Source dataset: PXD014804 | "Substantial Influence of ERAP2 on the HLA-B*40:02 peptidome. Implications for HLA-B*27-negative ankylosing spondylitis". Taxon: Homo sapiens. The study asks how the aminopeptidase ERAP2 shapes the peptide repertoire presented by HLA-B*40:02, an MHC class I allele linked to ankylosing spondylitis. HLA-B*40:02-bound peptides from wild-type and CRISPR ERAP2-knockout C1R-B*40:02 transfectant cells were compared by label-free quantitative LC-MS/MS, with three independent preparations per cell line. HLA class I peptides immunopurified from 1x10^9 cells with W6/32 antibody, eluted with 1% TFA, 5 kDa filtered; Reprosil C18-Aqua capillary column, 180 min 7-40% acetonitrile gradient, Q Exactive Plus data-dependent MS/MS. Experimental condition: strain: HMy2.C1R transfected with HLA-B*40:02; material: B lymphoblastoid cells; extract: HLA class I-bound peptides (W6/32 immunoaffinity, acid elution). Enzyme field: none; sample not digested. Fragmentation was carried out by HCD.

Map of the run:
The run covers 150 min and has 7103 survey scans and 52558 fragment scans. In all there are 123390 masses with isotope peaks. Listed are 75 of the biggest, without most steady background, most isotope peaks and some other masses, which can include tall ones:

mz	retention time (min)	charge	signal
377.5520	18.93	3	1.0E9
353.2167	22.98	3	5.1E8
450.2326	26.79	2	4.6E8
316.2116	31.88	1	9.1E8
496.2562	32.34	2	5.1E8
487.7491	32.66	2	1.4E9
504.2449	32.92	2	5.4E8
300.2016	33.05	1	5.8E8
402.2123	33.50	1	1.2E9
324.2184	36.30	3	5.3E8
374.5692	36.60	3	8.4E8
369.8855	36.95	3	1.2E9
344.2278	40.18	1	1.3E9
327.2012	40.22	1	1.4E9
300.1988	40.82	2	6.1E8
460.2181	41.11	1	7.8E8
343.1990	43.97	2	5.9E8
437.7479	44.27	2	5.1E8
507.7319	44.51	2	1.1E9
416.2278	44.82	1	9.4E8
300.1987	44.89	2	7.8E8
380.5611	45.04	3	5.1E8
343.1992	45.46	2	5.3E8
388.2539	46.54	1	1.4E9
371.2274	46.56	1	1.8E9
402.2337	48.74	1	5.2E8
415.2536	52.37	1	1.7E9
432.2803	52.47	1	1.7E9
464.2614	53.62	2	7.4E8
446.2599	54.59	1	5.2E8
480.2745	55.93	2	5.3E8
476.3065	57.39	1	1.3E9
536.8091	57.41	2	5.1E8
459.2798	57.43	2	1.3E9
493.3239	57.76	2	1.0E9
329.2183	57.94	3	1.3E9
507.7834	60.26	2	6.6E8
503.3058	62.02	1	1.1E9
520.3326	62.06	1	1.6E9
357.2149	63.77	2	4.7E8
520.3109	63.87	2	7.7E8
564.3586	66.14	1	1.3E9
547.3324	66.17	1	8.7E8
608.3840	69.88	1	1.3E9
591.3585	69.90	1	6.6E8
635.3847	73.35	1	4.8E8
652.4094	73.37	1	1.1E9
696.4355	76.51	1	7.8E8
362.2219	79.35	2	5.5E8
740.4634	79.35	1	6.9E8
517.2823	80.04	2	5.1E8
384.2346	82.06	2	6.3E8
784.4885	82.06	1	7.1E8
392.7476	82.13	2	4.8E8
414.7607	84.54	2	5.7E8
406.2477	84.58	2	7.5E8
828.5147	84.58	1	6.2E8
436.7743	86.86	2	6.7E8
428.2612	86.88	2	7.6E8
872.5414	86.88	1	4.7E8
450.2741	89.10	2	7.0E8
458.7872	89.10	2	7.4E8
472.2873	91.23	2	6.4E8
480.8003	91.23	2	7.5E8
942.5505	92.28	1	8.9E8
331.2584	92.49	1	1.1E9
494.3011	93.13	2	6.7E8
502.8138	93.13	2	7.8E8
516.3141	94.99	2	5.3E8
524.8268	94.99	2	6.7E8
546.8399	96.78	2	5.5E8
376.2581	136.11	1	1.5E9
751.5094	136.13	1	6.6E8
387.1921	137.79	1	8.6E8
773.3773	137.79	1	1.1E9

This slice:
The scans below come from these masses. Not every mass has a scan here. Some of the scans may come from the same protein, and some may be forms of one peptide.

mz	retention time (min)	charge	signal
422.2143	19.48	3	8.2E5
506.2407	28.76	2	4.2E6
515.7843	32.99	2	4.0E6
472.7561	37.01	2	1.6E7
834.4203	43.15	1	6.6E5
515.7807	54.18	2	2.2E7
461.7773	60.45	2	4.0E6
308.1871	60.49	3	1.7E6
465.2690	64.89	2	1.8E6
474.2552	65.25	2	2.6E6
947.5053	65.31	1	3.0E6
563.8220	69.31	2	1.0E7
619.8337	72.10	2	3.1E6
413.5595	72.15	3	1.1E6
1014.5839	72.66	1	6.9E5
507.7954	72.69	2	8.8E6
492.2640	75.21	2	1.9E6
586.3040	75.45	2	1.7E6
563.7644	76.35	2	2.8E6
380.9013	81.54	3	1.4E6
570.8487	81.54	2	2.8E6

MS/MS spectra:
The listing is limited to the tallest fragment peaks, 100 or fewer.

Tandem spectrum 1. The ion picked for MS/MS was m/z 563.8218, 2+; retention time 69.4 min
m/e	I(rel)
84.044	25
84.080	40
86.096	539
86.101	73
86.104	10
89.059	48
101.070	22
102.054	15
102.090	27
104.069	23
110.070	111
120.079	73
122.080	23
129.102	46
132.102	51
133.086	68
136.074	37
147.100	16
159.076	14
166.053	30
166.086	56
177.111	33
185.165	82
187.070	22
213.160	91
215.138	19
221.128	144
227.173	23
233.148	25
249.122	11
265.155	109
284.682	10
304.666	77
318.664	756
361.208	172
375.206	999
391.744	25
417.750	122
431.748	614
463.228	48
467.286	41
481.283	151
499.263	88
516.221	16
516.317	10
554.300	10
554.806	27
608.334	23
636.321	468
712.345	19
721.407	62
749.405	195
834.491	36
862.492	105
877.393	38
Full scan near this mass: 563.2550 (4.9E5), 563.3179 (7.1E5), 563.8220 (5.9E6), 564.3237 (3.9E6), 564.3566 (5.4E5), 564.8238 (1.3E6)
Rank 1: RDVQHIIVF - high, 95%
Protein: Proprotein convertase subtilisin/kexin type 7 (PCSK7, Q16549)
Identified fragments: imm. Q-NH3 at 84.04; imm. L/I at 86.10; imm. Q at 101.07; imm. H at 110.07; imm. F at 120.08; y1 at 166.09; internal-IV-CO at 185.17; internal-IV at 213.16; internal-II at 227.17; y2 at 265.16; b5++ at 318.66; b6++ at 375.21; b7++ at 431.75; b8++ at 481.28; b4 at 499.26; b5 at 636.32; a6 at 721.41; b6 at 749.41; a7 at 834.49; b7 at 862.49

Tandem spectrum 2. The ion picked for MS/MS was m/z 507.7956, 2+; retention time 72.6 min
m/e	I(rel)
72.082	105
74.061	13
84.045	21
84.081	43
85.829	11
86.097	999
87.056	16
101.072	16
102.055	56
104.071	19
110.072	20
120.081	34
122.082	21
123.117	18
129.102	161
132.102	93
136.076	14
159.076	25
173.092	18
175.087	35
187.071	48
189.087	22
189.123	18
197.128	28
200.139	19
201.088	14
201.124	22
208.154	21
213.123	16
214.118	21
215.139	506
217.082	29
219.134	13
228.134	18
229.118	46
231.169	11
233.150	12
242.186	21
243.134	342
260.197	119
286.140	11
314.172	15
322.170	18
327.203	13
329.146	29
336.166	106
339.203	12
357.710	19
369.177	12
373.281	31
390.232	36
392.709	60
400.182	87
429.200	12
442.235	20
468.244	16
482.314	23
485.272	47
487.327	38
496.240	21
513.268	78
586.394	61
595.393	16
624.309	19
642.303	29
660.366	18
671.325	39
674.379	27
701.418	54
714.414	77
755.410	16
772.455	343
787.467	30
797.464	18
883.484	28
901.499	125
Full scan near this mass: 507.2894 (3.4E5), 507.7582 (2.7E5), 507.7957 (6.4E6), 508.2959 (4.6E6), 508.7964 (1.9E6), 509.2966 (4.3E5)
Rank 1: LEADVNIKL - very high, 99%
Protein: Signal recognition particle subunit SRP54 (SRP54, P61011)
Identified fragments: imm. V at 72.08; imm. E-H2O at 84.05; imm. K-NH3 at 84.08; imm. L/I at 86.10; imm. N at 87.06; imm. E at 102.06; y1 at 132.10; internal-AD-CO at 159.08; internal-EA-CO at 173.09; internal-AD at 187.07; internal-NI-CO at 200.14; internal-EA at 201.09; internal-VN at 214.12; a2 at 215.14; internal-NI at 228.13; y2-H2O at 242.19; b2 at 243.13; y2 at 260.20; internal-ADV at 286.14; b3 at 314.17; internal-VNI at 327.20; internal-DVN at 329.15; y3 at 373.28; internal-ADVN at 400.18; b4 at 429.20; y4 at 487.33; y5 at 586.39; b6 at 642.30; y6 at 701.42; y7 at 772.46; b8 at 883.48; y8 at 901.50

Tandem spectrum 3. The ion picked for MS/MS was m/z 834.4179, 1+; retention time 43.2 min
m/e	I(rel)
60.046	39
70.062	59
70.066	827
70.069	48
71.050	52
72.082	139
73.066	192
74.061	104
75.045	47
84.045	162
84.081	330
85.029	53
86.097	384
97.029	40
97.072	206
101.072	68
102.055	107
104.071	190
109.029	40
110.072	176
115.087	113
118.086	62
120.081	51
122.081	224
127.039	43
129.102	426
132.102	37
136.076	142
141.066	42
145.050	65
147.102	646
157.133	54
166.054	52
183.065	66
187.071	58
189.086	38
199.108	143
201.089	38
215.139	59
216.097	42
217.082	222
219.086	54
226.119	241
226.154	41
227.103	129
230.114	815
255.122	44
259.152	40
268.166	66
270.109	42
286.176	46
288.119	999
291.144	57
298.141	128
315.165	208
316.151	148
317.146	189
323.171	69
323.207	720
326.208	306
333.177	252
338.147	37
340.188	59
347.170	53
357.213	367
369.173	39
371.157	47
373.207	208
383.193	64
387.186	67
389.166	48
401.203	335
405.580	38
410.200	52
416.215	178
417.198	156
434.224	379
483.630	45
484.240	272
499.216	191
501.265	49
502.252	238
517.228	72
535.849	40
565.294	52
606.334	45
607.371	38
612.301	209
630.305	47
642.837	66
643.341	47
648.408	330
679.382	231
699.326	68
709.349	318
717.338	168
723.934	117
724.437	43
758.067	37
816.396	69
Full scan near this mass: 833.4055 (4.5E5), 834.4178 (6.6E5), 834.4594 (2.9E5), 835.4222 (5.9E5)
Rank 1: SEAITQSV - very high, 99%
Protein: Nucleolar pre-ribosomal-associated protein 1 (URB1, O60287)
Identified fragments: a1 at 60.05; imm. V at 72.08; imm. T at 74.06; imm. E-H2O at 84.05; imm. L/I at 86.10; imm. Q at 101.07; imm. E at 102.06; y1 at 118.09; a2 at 189.09; b2 at 217.08; internal-AIT-H2O at 268.17; internal-AIT at 286.18; b3 at 288.12; y3-H2O at 315.17; internal-TQS at 317.15; y3 at 333.18; a4 at 373.21; b4-H2O at 383.19; b4 at 401.20; y4-H2O at 416.22; y4-NH3 at 417.20; y4 at 434.22; b5-H2O at 484.24; b5 at 502.25; b6-H2O at 612.30; b6 at 630.31; b7-H2O at 699.33; b7 at 717.34

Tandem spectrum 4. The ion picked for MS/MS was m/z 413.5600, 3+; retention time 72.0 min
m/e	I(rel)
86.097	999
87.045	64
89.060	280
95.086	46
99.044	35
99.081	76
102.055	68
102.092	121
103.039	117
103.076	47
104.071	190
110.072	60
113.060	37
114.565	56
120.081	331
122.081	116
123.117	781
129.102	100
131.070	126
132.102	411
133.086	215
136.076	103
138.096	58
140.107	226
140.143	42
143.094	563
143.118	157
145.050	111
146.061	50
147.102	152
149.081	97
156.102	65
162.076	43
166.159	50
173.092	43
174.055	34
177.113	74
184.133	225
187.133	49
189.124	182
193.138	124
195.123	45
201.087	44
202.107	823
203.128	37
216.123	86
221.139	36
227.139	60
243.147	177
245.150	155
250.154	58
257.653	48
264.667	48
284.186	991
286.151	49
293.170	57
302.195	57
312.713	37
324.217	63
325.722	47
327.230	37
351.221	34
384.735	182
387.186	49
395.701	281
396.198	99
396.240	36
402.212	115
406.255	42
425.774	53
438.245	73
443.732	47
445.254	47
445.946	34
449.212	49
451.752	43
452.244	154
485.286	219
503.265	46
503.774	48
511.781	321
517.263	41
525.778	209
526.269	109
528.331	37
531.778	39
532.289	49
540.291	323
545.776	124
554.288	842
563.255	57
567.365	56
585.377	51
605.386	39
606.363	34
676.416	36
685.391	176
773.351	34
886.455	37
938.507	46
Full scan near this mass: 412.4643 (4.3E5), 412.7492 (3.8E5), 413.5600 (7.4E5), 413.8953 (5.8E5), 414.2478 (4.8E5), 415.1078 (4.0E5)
Rank 1: REYNARLFGL - very high, 99%
Protein: Nuclear factor NF-kappa-B p100 subunit (NFKB2, Q00653)
Identified fragments: imm. L/I at 86.10; imm. E at 102.06; imm. F at 120.08; y1 at 132.10; imm. Y at 136.08; y2 at 189.12; b2 at 286.15; b6-NH3++ at 387.19; b6++ at 395.70; b7-NH3++ at 443.73; b3 at 449.21; b7++ at 452.24; b8-NH3++ at 517.26; b8++ at 525.78; b9-NH3++ at 545.78; b9++ at 554.29; b4 at 563.26; y6 at 676.42; b7-NH3 at 886.46

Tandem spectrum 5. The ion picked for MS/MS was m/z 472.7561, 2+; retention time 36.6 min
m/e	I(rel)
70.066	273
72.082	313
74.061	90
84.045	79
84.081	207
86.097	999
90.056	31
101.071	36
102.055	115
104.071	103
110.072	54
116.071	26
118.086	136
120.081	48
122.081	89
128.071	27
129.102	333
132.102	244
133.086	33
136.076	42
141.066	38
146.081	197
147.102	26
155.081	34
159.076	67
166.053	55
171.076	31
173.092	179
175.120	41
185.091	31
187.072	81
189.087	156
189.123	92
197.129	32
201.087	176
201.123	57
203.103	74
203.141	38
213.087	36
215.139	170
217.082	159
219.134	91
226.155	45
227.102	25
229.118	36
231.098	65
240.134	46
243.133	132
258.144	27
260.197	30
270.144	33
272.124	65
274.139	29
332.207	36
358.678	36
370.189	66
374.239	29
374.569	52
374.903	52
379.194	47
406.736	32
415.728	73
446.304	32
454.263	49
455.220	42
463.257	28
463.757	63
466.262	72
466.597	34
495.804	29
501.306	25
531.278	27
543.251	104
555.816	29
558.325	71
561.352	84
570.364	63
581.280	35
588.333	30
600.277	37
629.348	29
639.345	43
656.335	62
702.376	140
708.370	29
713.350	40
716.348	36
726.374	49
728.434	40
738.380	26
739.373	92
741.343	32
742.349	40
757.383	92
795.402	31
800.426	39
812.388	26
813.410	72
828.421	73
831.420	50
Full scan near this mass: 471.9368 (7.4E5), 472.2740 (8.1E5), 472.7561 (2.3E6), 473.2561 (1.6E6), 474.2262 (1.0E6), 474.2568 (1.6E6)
Rank 1: LENSKGPSL - high, 95%
Protein: A-kinase anchor protein 1, mitochondrial (AKAP1, Q92667)
Identified fragments: imm. P at 70.07; imm. E-H2O at 84.05; imm. K-NH3 at 84.08; imm. L/I at 86.10; imm. E at 102.06; y1 at 132.10; y2-H2O at 201.12; a2 at 215.14; y2 at 219.13; b2 at 243.13; y5 at 501.31; y6 at 588.33; y7 at 702.38; b7-H2O at 708.37; b7 at 726.37; b8-H2O at 795.40; b8 at 813.41; y8 at 831.42

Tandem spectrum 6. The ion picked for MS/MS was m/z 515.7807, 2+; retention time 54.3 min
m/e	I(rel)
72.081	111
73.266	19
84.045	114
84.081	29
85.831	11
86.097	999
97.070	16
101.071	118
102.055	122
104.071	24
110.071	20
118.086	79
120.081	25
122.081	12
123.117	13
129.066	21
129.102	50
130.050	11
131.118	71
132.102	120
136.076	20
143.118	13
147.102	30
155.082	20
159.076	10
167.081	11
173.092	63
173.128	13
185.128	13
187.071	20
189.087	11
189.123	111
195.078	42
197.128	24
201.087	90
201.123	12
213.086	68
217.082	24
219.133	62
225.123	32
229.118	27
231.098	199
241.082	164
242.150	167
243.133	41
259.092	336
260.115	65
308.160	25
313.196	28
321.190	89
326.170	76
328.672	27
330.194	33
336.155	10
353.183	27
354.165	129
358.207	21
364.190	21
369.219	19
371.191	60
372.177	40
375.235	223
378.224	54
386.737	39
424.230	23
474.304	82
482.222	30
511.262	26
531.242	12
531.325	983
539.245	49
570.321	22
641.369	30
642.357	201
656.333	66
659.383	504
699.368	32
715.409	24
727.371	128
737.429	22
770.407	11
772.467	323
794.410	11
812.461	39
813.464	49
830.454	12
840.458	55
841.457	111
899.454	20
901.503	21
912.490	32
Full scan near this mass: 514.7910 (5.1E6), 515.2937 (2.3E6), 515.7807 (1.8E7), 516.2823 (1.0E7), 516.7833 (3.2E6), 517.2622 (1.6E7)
Rank 1: EELQGVRSL - very high, 99%
Protein: Protein RRP5 homolog (PDCD11, Q14690)
Identified fragments: imm. V at 72.08; imm. E-H2O at 84.05; imm. L/I at 86.10; imm. Q at 101.07; a1 at 102.06; y1 at 132.10; y2-H2O at 201.12; y2 at 219.13; internal-EL-H2O at 225.12; a2 at 231.10; b2-H2O at 241.08; internal-LQ at 242.15; internal-EL at 243.13; b2 at 259.09; internal-GVR at 313.20; y6-H2O++ at 321.19; y6++ at 330.19; internal-ELQ-H2O at 353.18; b3-H2O at 354.17; y3-NH3 at 358.21; internal-ELQ at 371.19; b3 at 372.18; y3 at 375.24; y7-NH3++ at 378.22; y7++ at 386.74; y4 at 474.30; b4-H2O at 482.22; y5 at 531.33; b5-H2O at 539.25; y6-H2O at 641.37; y6-NH3 at 642.36; y6 at 659.38; y7 at 772.47; b7-H2O at 794.41; b8 at 899.45; y8 at 901.50

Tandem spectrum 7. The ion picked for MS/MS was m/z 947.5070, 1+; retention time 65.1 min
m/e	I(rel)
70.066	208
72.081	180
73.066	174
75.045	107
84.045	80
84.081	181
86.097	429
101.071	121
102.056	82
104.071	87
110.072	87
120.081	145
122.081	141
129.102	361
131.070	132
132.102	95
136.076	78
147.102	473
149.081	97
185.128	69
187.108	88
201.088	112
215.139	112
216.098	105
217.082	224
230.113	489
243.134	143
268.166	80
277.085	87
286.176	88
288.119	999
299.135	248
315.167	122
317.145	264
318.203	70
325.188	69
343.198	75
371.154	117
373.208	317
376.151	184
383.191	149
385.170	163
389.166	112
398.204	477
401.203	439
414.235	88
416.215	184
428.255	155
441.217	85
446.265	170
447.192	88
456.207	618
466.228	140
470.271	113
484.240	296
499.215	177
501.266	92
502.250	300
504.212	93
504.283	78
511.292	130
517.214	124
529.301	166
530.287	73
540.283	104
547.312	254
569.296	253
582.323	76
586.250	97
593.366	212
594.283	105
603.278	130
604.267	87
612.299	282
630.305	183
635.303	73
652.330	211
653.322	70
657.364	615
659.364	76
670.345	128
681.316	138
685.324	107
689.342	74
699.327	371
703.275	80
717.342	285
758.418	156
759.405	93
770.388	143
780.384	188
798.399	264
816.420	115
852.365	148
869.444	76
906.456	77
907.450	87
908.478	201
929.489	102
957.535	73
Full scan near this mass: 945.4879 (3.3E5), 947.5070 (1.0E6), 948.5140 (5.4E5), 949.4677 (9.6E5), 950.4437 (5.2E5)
Relative to scan 3, this peptide measures about 113.09 Da heavier. Recurring here: scan 3's b2, b3, b4, b5, b6 and b7. Moved by the same mass: that scan's y3 to 446.27 (y4 here), y4 to 547.31 (y5 here).
Rank 1: SEAITQSVL - very high, 99%
Protein: Nucleolar pre-ribosomal-associated protein 1 (URB1, O60287)
Identified fragments: imm. V at 72.08; imm. E-H2O at 84.05; imm. L/I at 86.10; imm. Q at 101.07; imm. E at 102.06; y1 at 132.10; b2 at 217.08; internal-AIT-H2O at 268.17; internal-AIT at 286.18; b3 at 288.12; internal-TQS-H2O at 299.14; internal-QSV at 315.17; internal-TQS at 317.15; y3 at 318.20; internal-ITQ-H2O at 325.19; internal-ITQ at 343.20; a4 at 373.21; b4-H2O at 383.19; b4 at 401.20; internal-AITQ at 414.24; internal-TQSV at 416.22; y4-H2O at 428.26; y4 at 446.27; b5-H2O at 484.24; b5 at 502.25; y5-H2O at 529.30; y5-NH3 at 530.29; y5 at 547.31; b6-H2O at 612.30; b6 at 630.31; a7 at 689.34; b7-H2O at 699.33; b7 at 717.34; b8-H2O at 798.40; precursor-H2O at 929.49

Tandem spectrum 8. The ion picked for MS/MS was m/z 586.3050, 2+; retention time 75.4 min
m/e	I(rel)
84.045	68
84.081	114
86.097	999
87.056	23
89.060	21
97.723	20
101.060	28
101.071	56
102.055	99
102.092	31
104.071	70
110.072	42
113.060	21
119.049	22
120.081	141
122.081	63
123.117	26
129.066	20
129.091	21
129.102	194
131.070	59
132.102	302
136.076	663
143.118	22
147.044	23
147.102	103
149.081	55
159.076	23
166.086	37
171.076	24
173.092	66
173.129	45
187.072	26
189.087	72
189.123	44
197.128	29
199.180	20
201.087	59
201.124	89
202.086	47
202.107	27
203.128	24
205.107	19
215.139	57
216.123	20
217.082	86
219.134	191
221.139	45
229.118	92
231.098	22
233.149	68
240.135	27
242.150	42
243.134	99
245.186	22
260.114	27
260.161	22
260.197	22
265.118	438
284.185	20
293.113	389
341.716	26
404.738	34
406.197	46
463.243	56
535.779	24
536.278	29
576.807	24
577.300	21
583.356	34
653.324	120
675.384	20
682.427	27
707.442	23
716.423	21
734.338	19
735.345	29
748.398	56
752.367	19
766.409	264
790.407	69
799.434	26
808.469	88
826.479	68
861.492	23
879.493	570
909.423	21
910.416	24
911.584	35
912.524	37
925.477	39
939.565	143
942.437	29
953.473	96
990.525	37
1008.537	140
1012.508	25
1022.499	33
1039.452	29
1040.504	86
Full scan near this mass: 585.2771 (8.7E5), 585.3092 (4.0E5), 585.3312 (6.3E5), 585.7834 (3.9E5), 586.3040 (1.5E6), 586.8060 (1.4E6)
Rank 1: YEIIRDYSL - very high, 99%
Protein: Nucleolar pre-ribosomal-associated protein 1 (URB1, O60287)
Identified fragments: imm. E-H2O at 84.05; imm. L/I at 86.10; imm. E at 102.06; y1 at 132.10; imm. Y at 136.08; y2-H2O at 201.12; internal-EI-CO at 215.14; y2 at 219.13; internal-EI at 243.13; a2 at 265.12; b2 at 293.11; b3 at 406.20; precursor-H2O++ at 577.30; y5 at 653.32; b5 at 675.38; y6-H2O at 748.40; y6 at 766.41; b6 at 790.41; y7 at 879.49; a7 at 925.48; b7 at 953.47; y8-H2O at 990.53; y8 at 1008.54; a8 at 1012.51; b8-H2O at 1022.50; b8 at 1040.50

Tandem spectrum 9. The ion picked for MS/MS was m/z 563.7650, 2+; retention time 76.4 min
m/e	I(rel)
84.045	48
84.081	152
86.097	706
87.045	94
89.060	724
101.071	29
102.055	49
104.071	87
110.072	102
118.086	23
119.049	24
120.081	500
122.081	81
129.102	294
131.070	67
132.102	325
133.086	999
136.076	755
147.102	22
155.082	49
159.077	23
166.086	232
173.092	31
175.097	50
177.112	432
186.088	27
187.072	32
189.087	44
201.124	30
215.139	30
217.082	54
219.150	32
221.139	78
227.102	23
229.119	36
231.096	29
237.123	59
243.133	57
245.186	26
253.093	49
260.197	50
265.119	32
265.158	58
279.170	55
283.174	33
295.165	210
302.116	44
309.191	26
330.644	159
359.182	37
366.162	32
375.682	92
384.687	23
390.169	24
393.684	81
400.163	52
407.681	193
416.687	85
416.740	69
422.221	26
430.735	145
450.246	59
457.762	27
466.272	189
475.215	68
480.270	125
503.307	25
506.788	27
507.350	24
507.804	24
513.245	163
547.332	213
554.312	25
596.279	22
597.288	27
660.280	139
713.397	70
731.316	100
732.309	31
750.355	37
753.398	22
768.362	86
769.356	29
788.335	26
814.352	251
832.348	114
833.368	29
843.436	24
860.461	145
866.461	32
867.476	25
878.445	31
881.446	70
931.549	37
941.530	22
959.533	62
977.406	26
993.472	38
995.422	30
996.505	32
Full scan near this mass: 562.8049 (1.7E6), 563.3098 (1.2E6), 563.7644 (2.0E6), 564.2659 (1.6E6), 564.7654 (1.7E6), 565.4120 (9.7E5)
Rank 1: HDFIM(ox)ATYL - very high, 99%
Protein: ATP-binding cassette sub-family E member 1 (ABCE1, P61221)
Identified fragments: imm. L/I at 86.10; imm. H at 110.07; imm. F at 120.08; y1 at 132.10; imm. Y at 136.08; b2 at 253.09; y2 at 295.17; b5++ at 330.64; b6++ at 366.16; b3 at 400.16; b7-H2O++ at 407.68; b7++ at 416.69; b4 at 513.25; y5-H2O at 596.28; b5 at 660.28; b6 at 731.32; b7-CH4SO at 768.36; b7-H2O at 814.35; b8 at 995.42

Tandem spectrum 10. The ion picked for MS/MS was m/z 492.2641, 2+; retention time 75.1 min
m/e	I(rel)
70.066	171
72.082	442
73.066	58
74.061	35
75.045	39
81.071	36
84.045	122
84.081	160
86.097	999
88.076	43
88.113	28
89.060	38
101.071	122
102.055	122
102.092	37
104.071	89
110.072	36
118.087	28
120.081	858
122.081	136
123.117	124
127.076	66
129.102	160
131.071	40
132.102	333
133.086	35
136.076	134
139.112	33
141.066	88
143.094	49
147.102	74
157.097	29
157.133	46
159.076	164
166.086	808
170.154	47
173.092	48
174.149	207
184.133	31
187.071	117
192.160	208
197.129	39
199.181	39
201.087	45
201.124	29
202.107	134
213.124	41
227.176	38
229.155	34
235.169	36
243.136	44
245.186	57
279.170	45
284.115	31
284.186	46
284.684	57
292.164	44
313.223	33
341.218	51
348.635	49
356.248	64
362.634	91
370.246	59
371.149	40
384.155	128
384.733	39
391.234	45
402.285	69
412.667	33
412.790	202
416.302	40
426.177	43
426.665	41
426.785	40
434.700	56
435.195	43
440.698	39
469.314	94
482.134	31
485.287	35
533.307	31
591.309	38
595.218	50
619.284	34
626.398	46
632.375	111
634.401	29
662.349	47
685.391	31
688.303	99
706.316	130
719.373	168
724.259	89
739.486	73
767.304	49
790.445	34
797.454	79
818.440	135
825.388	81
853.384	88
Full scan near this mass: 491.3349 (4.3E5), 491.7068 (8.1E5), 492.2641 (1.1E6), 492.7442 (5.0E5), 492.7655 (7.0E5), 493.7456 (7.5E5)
Rank 1: GEYKLAGVF - high, 95%
Protein: Testis-expressed protein 30 (TEX30, Q5JUR7)
Identified fragments: imm. V at 72.08; imm. E-H2O at 84.05; imm. K-NH3 at 84.08; imm. L/I at 86.10; imm. E at 102.06; imm. F at 120.08; internal-GV-CO at 129.10; imm. Y at 136.08; internal-GV at 157.10; a2 at 159.08; y1 at 166.09; b2 at 187.07; internal-YK at 292.16; internal-KLA at 313.22; internal-LAGV at 341.22; internal-KLAG at 370.25; b5 at 591.31; b6 at 662.35; b7 at 719.37; a8 at 790.45; y7 at 797.45; b8 at 818.44

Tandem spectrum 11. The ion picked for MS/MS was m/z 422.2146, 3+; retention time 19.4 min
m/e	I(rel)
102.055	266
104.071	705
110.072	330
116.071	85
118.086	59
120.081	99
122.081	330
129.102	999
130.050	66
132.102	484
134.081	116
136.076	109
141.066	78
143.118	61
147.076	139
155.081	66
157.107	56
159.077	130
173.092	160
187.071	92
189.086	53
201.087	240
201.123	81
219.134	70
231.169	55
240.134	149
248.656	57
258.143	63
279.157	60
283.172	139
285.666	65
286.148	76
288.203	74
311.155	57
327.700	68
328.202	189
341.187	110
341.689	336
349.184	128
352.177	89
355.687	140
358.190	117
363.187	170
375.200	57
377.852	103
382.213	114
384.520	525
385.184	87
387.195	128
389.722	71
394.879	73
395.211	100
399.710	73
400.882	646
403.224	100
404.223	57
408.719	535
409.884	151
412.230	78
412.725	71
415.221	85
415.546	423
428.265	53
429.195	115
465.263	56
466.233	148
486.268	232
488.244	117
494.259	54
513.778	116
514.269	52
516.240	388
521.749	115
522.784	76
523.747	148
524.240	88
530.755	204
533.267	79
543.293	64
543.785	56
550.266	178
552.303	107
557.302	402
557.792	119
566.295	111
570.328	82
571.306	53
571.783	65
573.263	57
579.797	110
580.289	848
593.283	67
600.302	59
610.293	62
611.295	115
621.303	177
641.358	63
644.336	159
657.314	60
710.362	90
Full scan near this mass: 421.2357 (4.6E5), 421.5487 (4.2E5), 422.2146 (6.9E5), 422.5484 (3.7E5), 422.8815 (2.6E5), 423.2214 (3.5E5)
Rank 1: RETEKAM(ox)DRL - high, 90%
Protein: Coordinator of PRMT5 and differentiation stimulator (COPRS, Q9NQ92)
Identified fragments: imm. E at 102.06; y1 at 132.10; y5-CH4SO++ at 279.16; b2 at 286.15; y2 at 288.20; y5++ at 311.16; b6-H2O++ at 349.18; b6++ at 358.19; y6++ at 375.20; b3 at 387.20; precursor-CH4SO+++ at 400.88; y4-CH4SO at 486.27; a4 at 488.24; b4 at 516.24; y4 at 550.27; y5-CH4SO at 557.30; y5 at 621.30; b5 at 644.34

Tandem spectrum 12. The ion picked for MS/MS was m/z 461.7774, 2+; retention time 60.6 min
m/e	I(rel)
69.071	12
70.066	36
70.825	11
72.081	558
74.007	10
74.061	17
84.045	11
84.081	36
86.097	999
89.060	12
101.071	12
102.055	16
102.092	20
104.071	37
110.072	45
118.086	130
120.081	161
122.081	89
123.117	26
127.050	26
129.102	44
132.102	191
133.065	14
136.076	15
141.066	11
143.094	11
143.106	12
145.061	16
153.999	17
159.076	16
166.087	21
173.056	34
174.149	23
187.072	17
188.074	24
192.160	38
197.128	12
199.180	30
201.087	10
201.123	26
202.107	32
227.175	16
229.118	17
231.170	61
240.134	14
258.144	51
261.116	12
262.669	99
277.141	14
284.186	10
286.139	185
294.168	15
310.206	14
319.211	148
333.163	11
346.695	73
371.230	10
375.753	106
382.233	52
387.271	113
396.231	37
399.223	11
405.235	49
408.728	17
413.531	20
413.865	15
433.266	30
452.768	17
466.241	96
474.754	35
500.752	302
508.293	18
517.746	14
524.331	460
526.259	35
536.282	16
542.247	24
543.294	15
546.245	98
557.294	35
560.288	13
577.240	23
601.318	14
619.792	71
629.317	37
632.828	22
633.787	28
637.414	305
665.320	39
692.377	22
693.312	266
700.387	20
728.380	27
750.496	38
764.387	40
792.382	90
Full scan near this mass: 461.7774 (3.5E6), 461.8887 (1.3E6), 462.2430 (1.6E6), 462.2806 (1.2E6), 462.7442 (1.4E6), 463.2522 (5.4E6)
Rank 1: GDILHRVL - very high, 99%
Protein: Protein RRP5 homolog (PDCD11, Q14690)
Identified fragments: imm. V at 72.08; imm. L/I at 86.10; imm. H at 110.07; y1 at 132.10; a2 at 145.06; b2 at 173.06; internal-IL-CO at 199.18; internal-DI-CO at 201.12; internal-IL at 227.18; internal-DI at 229.12; y2 at 231.17; a3 at 258.14; y4++ at 262.67; b3 at 286.14; internal-HR at 294.17; y5++ at 319.21; b6++ at 346.70; a4 at 371.23; y6++ at 375.75; y3 at 387.27; b7++ at 396.23; b4 at 399.22; y7++ at 433.27; precursor-H2O++ at 452.77; y4 at 524.33; b5 at 536.28; y5 at 637.41; b6 at 692.38; y6 at 750.50

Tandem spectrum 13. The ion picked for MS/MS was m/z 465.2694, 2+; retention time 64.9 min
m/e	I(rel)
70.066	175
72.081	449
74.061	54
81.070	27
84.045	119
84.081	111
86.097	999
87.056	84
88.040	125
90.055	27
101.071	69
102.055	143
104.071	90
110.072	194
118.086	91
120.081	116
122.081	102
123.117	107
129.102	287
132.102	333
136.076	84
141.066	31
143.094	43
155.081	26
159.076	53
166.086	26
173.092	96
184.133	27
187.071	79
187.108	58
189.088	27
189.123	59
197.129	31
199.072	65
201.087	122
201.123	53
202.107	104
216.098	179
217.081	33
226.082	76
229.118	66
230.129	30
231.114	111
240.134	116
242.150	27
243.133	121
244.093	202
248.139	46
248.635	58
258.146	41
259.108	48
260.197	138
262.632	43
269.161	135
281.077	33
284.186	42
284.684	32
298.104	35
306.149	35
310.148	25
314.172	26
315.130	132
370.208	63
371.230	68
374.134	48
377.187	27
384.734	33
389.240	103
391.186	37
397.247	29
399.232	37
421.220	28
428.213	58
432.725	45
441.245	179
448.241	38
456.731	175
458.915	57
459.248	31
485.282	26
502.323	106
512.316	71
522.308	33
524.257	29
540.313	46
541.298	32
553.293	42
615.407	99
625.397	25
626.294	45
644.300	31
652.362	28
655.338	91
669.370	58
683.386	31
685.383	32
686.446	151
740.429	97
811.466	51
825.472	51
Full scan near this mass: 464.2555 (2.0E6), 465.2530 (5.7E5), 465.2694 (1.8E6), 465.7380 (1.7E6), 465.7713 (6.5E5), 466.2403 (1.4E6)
Rank 1: NEALIEKL - high, 90% or NEAILKEI - very low, 5%
Protein: Signal recognition particle subunit SRP54 (SRP54, P61011)
Identified fragments (best match): imm. E-H2O at 84.05; imm. K-NH3 at 84.08; imm. L/I at 86.10; a1 at 87.06; imm. E at 102.06; y1 at 132.10; a2 at 216.10; b2-H2O at 226.08; b2 at 244.09; y2 at 260.20; b3-NH3 at 298.10; internal-EAL at 314.17; b3 at 315.13; y3-H2O at 371.23; y3 at 389.24; b4 at 428.21; y4 at 502.32; b5 at 541.30; y5 at 615.41; y6 at 686.45

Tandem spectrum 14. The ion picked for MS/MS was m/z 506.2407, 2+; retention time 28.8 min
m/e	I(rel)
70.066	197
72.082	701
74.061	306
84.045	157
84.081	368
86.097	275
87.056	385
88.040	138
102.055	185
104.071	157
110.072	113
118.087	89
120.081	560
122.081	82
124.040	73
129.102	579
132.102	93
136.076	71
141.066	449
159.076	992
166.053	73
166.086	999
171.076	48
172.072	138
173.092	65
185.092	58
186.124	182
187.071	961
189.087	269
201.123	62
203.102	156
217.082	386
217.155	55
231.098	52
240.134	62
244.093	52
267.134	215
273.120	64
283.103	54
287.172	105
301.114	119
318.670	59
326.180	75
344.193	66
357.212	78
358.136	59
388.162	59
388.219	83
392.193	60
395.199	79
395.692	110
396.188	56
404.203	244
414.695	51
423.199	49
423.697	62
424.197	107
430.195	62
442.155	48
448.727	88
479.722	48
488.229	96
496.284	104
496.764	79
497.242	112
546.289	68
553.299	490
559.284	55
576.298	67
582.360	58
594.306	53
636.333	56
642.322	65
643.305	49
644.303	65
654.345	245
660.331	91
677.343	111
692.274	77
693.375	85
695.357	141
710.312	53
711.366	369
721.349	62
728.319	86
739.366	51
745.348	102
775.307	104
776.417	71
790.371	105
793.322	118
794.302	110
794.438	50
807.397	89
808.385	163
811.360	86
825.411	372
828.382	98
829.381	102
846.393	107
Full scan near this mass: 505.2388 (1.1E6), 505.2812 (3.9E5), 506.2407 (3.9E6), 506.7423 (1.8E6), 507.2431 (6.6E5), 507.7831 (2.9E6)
Rank 1: GENGTGKTTF - very high, 99%
Protein: ATP-binding cassette sub-family E member 1 (ABCE1, P61221)
Identified fragments: imm. T at 74.06; imm. E-H2O at 84.05; imm. K-NH3 at 84.08; imm. N at 87.06; imm. E at 102.06; imm. F at 120.08; a2 at 159.08; y1 at 166.09; internal-NG at 172.07; internal-TT-H2O at 185.09; internal-GK at 186.12; b2 at 187.07; internal-TT at 203.10; internal-EN at 244.09; y2 at 267.13; a3 at 273.12; b3-H2O at 283.10; internal-TGK at 287.17; b3 at 301.11; y6-H2O++ at 318.67; internal-GTGK at 344.19; b4 at 358.14; internal-TGKT at 388.22; y8-H2O++ at 404.20; b9-H2O++ at 414.70; b9++ at 423.70; b5-NH3 at 442.16; y5 at 553.30; y6-H2O at 636.33; b7 at 644.30; y6 at 654.35; y7 at 711.37; b8-NH3 at 728.32; b8 at 745.35; y8-H2O at 807.40; y8-NH3 at 808.39; y8 at 825.41; b9-H2O at 828.38; b9-H2O isotope at 829.38; b9 at 846.39

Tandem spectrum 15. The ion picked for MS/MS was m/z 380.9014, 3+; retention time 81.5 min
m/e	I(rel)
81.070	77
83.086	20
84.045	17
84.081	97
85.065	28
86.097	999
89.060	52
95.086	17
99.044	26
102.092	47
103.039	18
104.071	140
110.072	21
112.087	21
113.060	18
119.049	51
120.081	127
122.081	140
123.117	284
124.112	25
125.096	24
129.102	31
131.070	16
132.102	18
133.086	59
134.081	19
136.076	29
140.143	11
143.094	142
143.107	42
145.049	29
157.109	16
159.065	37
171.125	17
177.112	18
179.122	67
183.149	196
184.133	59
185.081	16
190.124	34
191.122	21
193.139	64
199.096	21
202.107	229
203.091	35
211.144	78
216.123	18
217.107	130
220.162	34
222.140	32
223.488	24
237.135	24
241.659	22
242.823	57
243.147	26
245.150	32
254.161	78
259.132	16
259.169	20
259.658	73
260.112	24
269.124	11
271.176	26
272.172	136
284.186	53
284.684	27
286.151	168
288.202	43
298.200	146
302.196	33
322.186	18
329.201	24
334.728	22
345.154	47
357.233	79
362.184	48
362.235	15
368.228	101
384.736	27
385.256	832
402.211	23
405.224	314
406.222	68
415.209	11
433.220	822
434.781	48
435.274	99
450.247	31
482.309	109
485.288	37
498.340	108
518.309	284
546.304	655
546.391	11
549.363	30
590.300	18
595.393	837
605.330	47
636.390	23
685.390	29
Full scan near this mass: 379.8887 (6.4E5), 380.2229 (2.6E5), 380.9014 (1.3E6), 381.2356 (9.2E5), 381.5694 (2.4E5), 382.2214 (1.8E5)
Rank 1: REFIPLPRL - very high, 99%
Protein: Nucleolar pre-ribosomal-associated protein 1 (URB1, O60287)
Identified fragments: imm. E-H2O at 84.05; imm. L/I at 86.10; imm. R-NH3 at 112.09; imm. F at 120.08; y1 at 132.10; internal-IP-CO at 183.15; internal-IP at 211.14; internal-PR at 254.16; b2-NH3 at 269.12; y2-NH3 at 271.18; b2 at 286.15; y2 at 288.20; y5++ at 298.20; b5++ at 322.19; y3-NH3 at 368.23; y3 at 385.26; a3 at 405.22; b3-H2O at 415.21; b3 at 433.22; y4 at 498.34; a4 at 518.31; b4 at 546.30; y5 at 595.39

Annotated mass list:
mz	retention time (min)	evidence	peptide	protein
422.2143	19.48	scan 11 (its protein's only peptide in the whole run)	RETEKAM(ox)DRL	COPRS (rests on one peptide)
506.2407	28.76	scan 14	GENGTGKTTF	ABCE1
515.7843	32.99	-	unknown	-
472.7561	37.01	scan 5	LENSKGPSL	AKAP1
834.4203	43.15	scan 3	SEAITQSV	URB1
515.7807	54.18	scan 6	EELQGVRSL	PDCD11
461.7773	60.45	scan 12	GDILHRVL	PDCD11
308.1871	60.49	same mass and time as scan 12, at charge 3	GDILHRVL	PDCD11
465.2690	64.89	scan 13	NEALIEKL	SRP54
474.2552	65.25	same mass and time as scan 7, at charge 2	SEAITQSVL	URB1
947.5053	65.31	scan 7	SEAITQSVL	URB1
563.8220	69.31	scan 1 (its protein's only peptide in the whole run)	RDVQHIIVF	PCSK7 (rests on one peptide)
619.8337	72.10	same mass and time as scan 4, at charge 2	REYNARLFGL	NFKB2
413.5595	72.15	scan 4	REYNARLFGL	NFKB2
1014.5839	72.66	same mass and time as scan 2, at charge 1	LEADVNIKL	SRP54
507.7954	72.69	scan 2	LEADVNIKL	SRP54
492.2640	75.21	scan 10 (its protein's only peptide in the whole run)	GEYKLAGVF	TEX30 (rests on one peptide)
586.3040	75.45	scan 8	YEIIRDYSL	URB1
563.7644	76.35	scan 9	HDFIM(ox)ATYL	ABCE1
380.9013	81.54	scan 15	REFIPLPRL	URB1
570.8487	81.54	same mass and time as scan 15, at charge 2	REFIPLPRL	URB1

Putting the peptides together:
- Scans 2 and 13: 2 peptides of Signal recognition particle subunit SRP54 (SRP54, P61011). These scans cover residues 40-48 and 315-322 of its 504 residues.
- Scans 3, 7, 8 and 15: 4 peptides of Nucleolar pre-ribosomal-associated protein 1 (URB1, O60287). These scans cover residues 414-422, 1076-1084 and 1846-1854 of its 2271 residues.
- Scans 6 and 12: 2 peptides of Protein RRP5 homolog (PDCD11, Q14690). These scans cover residues 686-693 and 820-828 of its 1871 residues.
- Scans 9 and 14: 2 peptides of ATP-binding cassette sub-family E member 1 (ABCE1, P61221). These scans cover residues 379-388 and 520-528 of its 599 residues.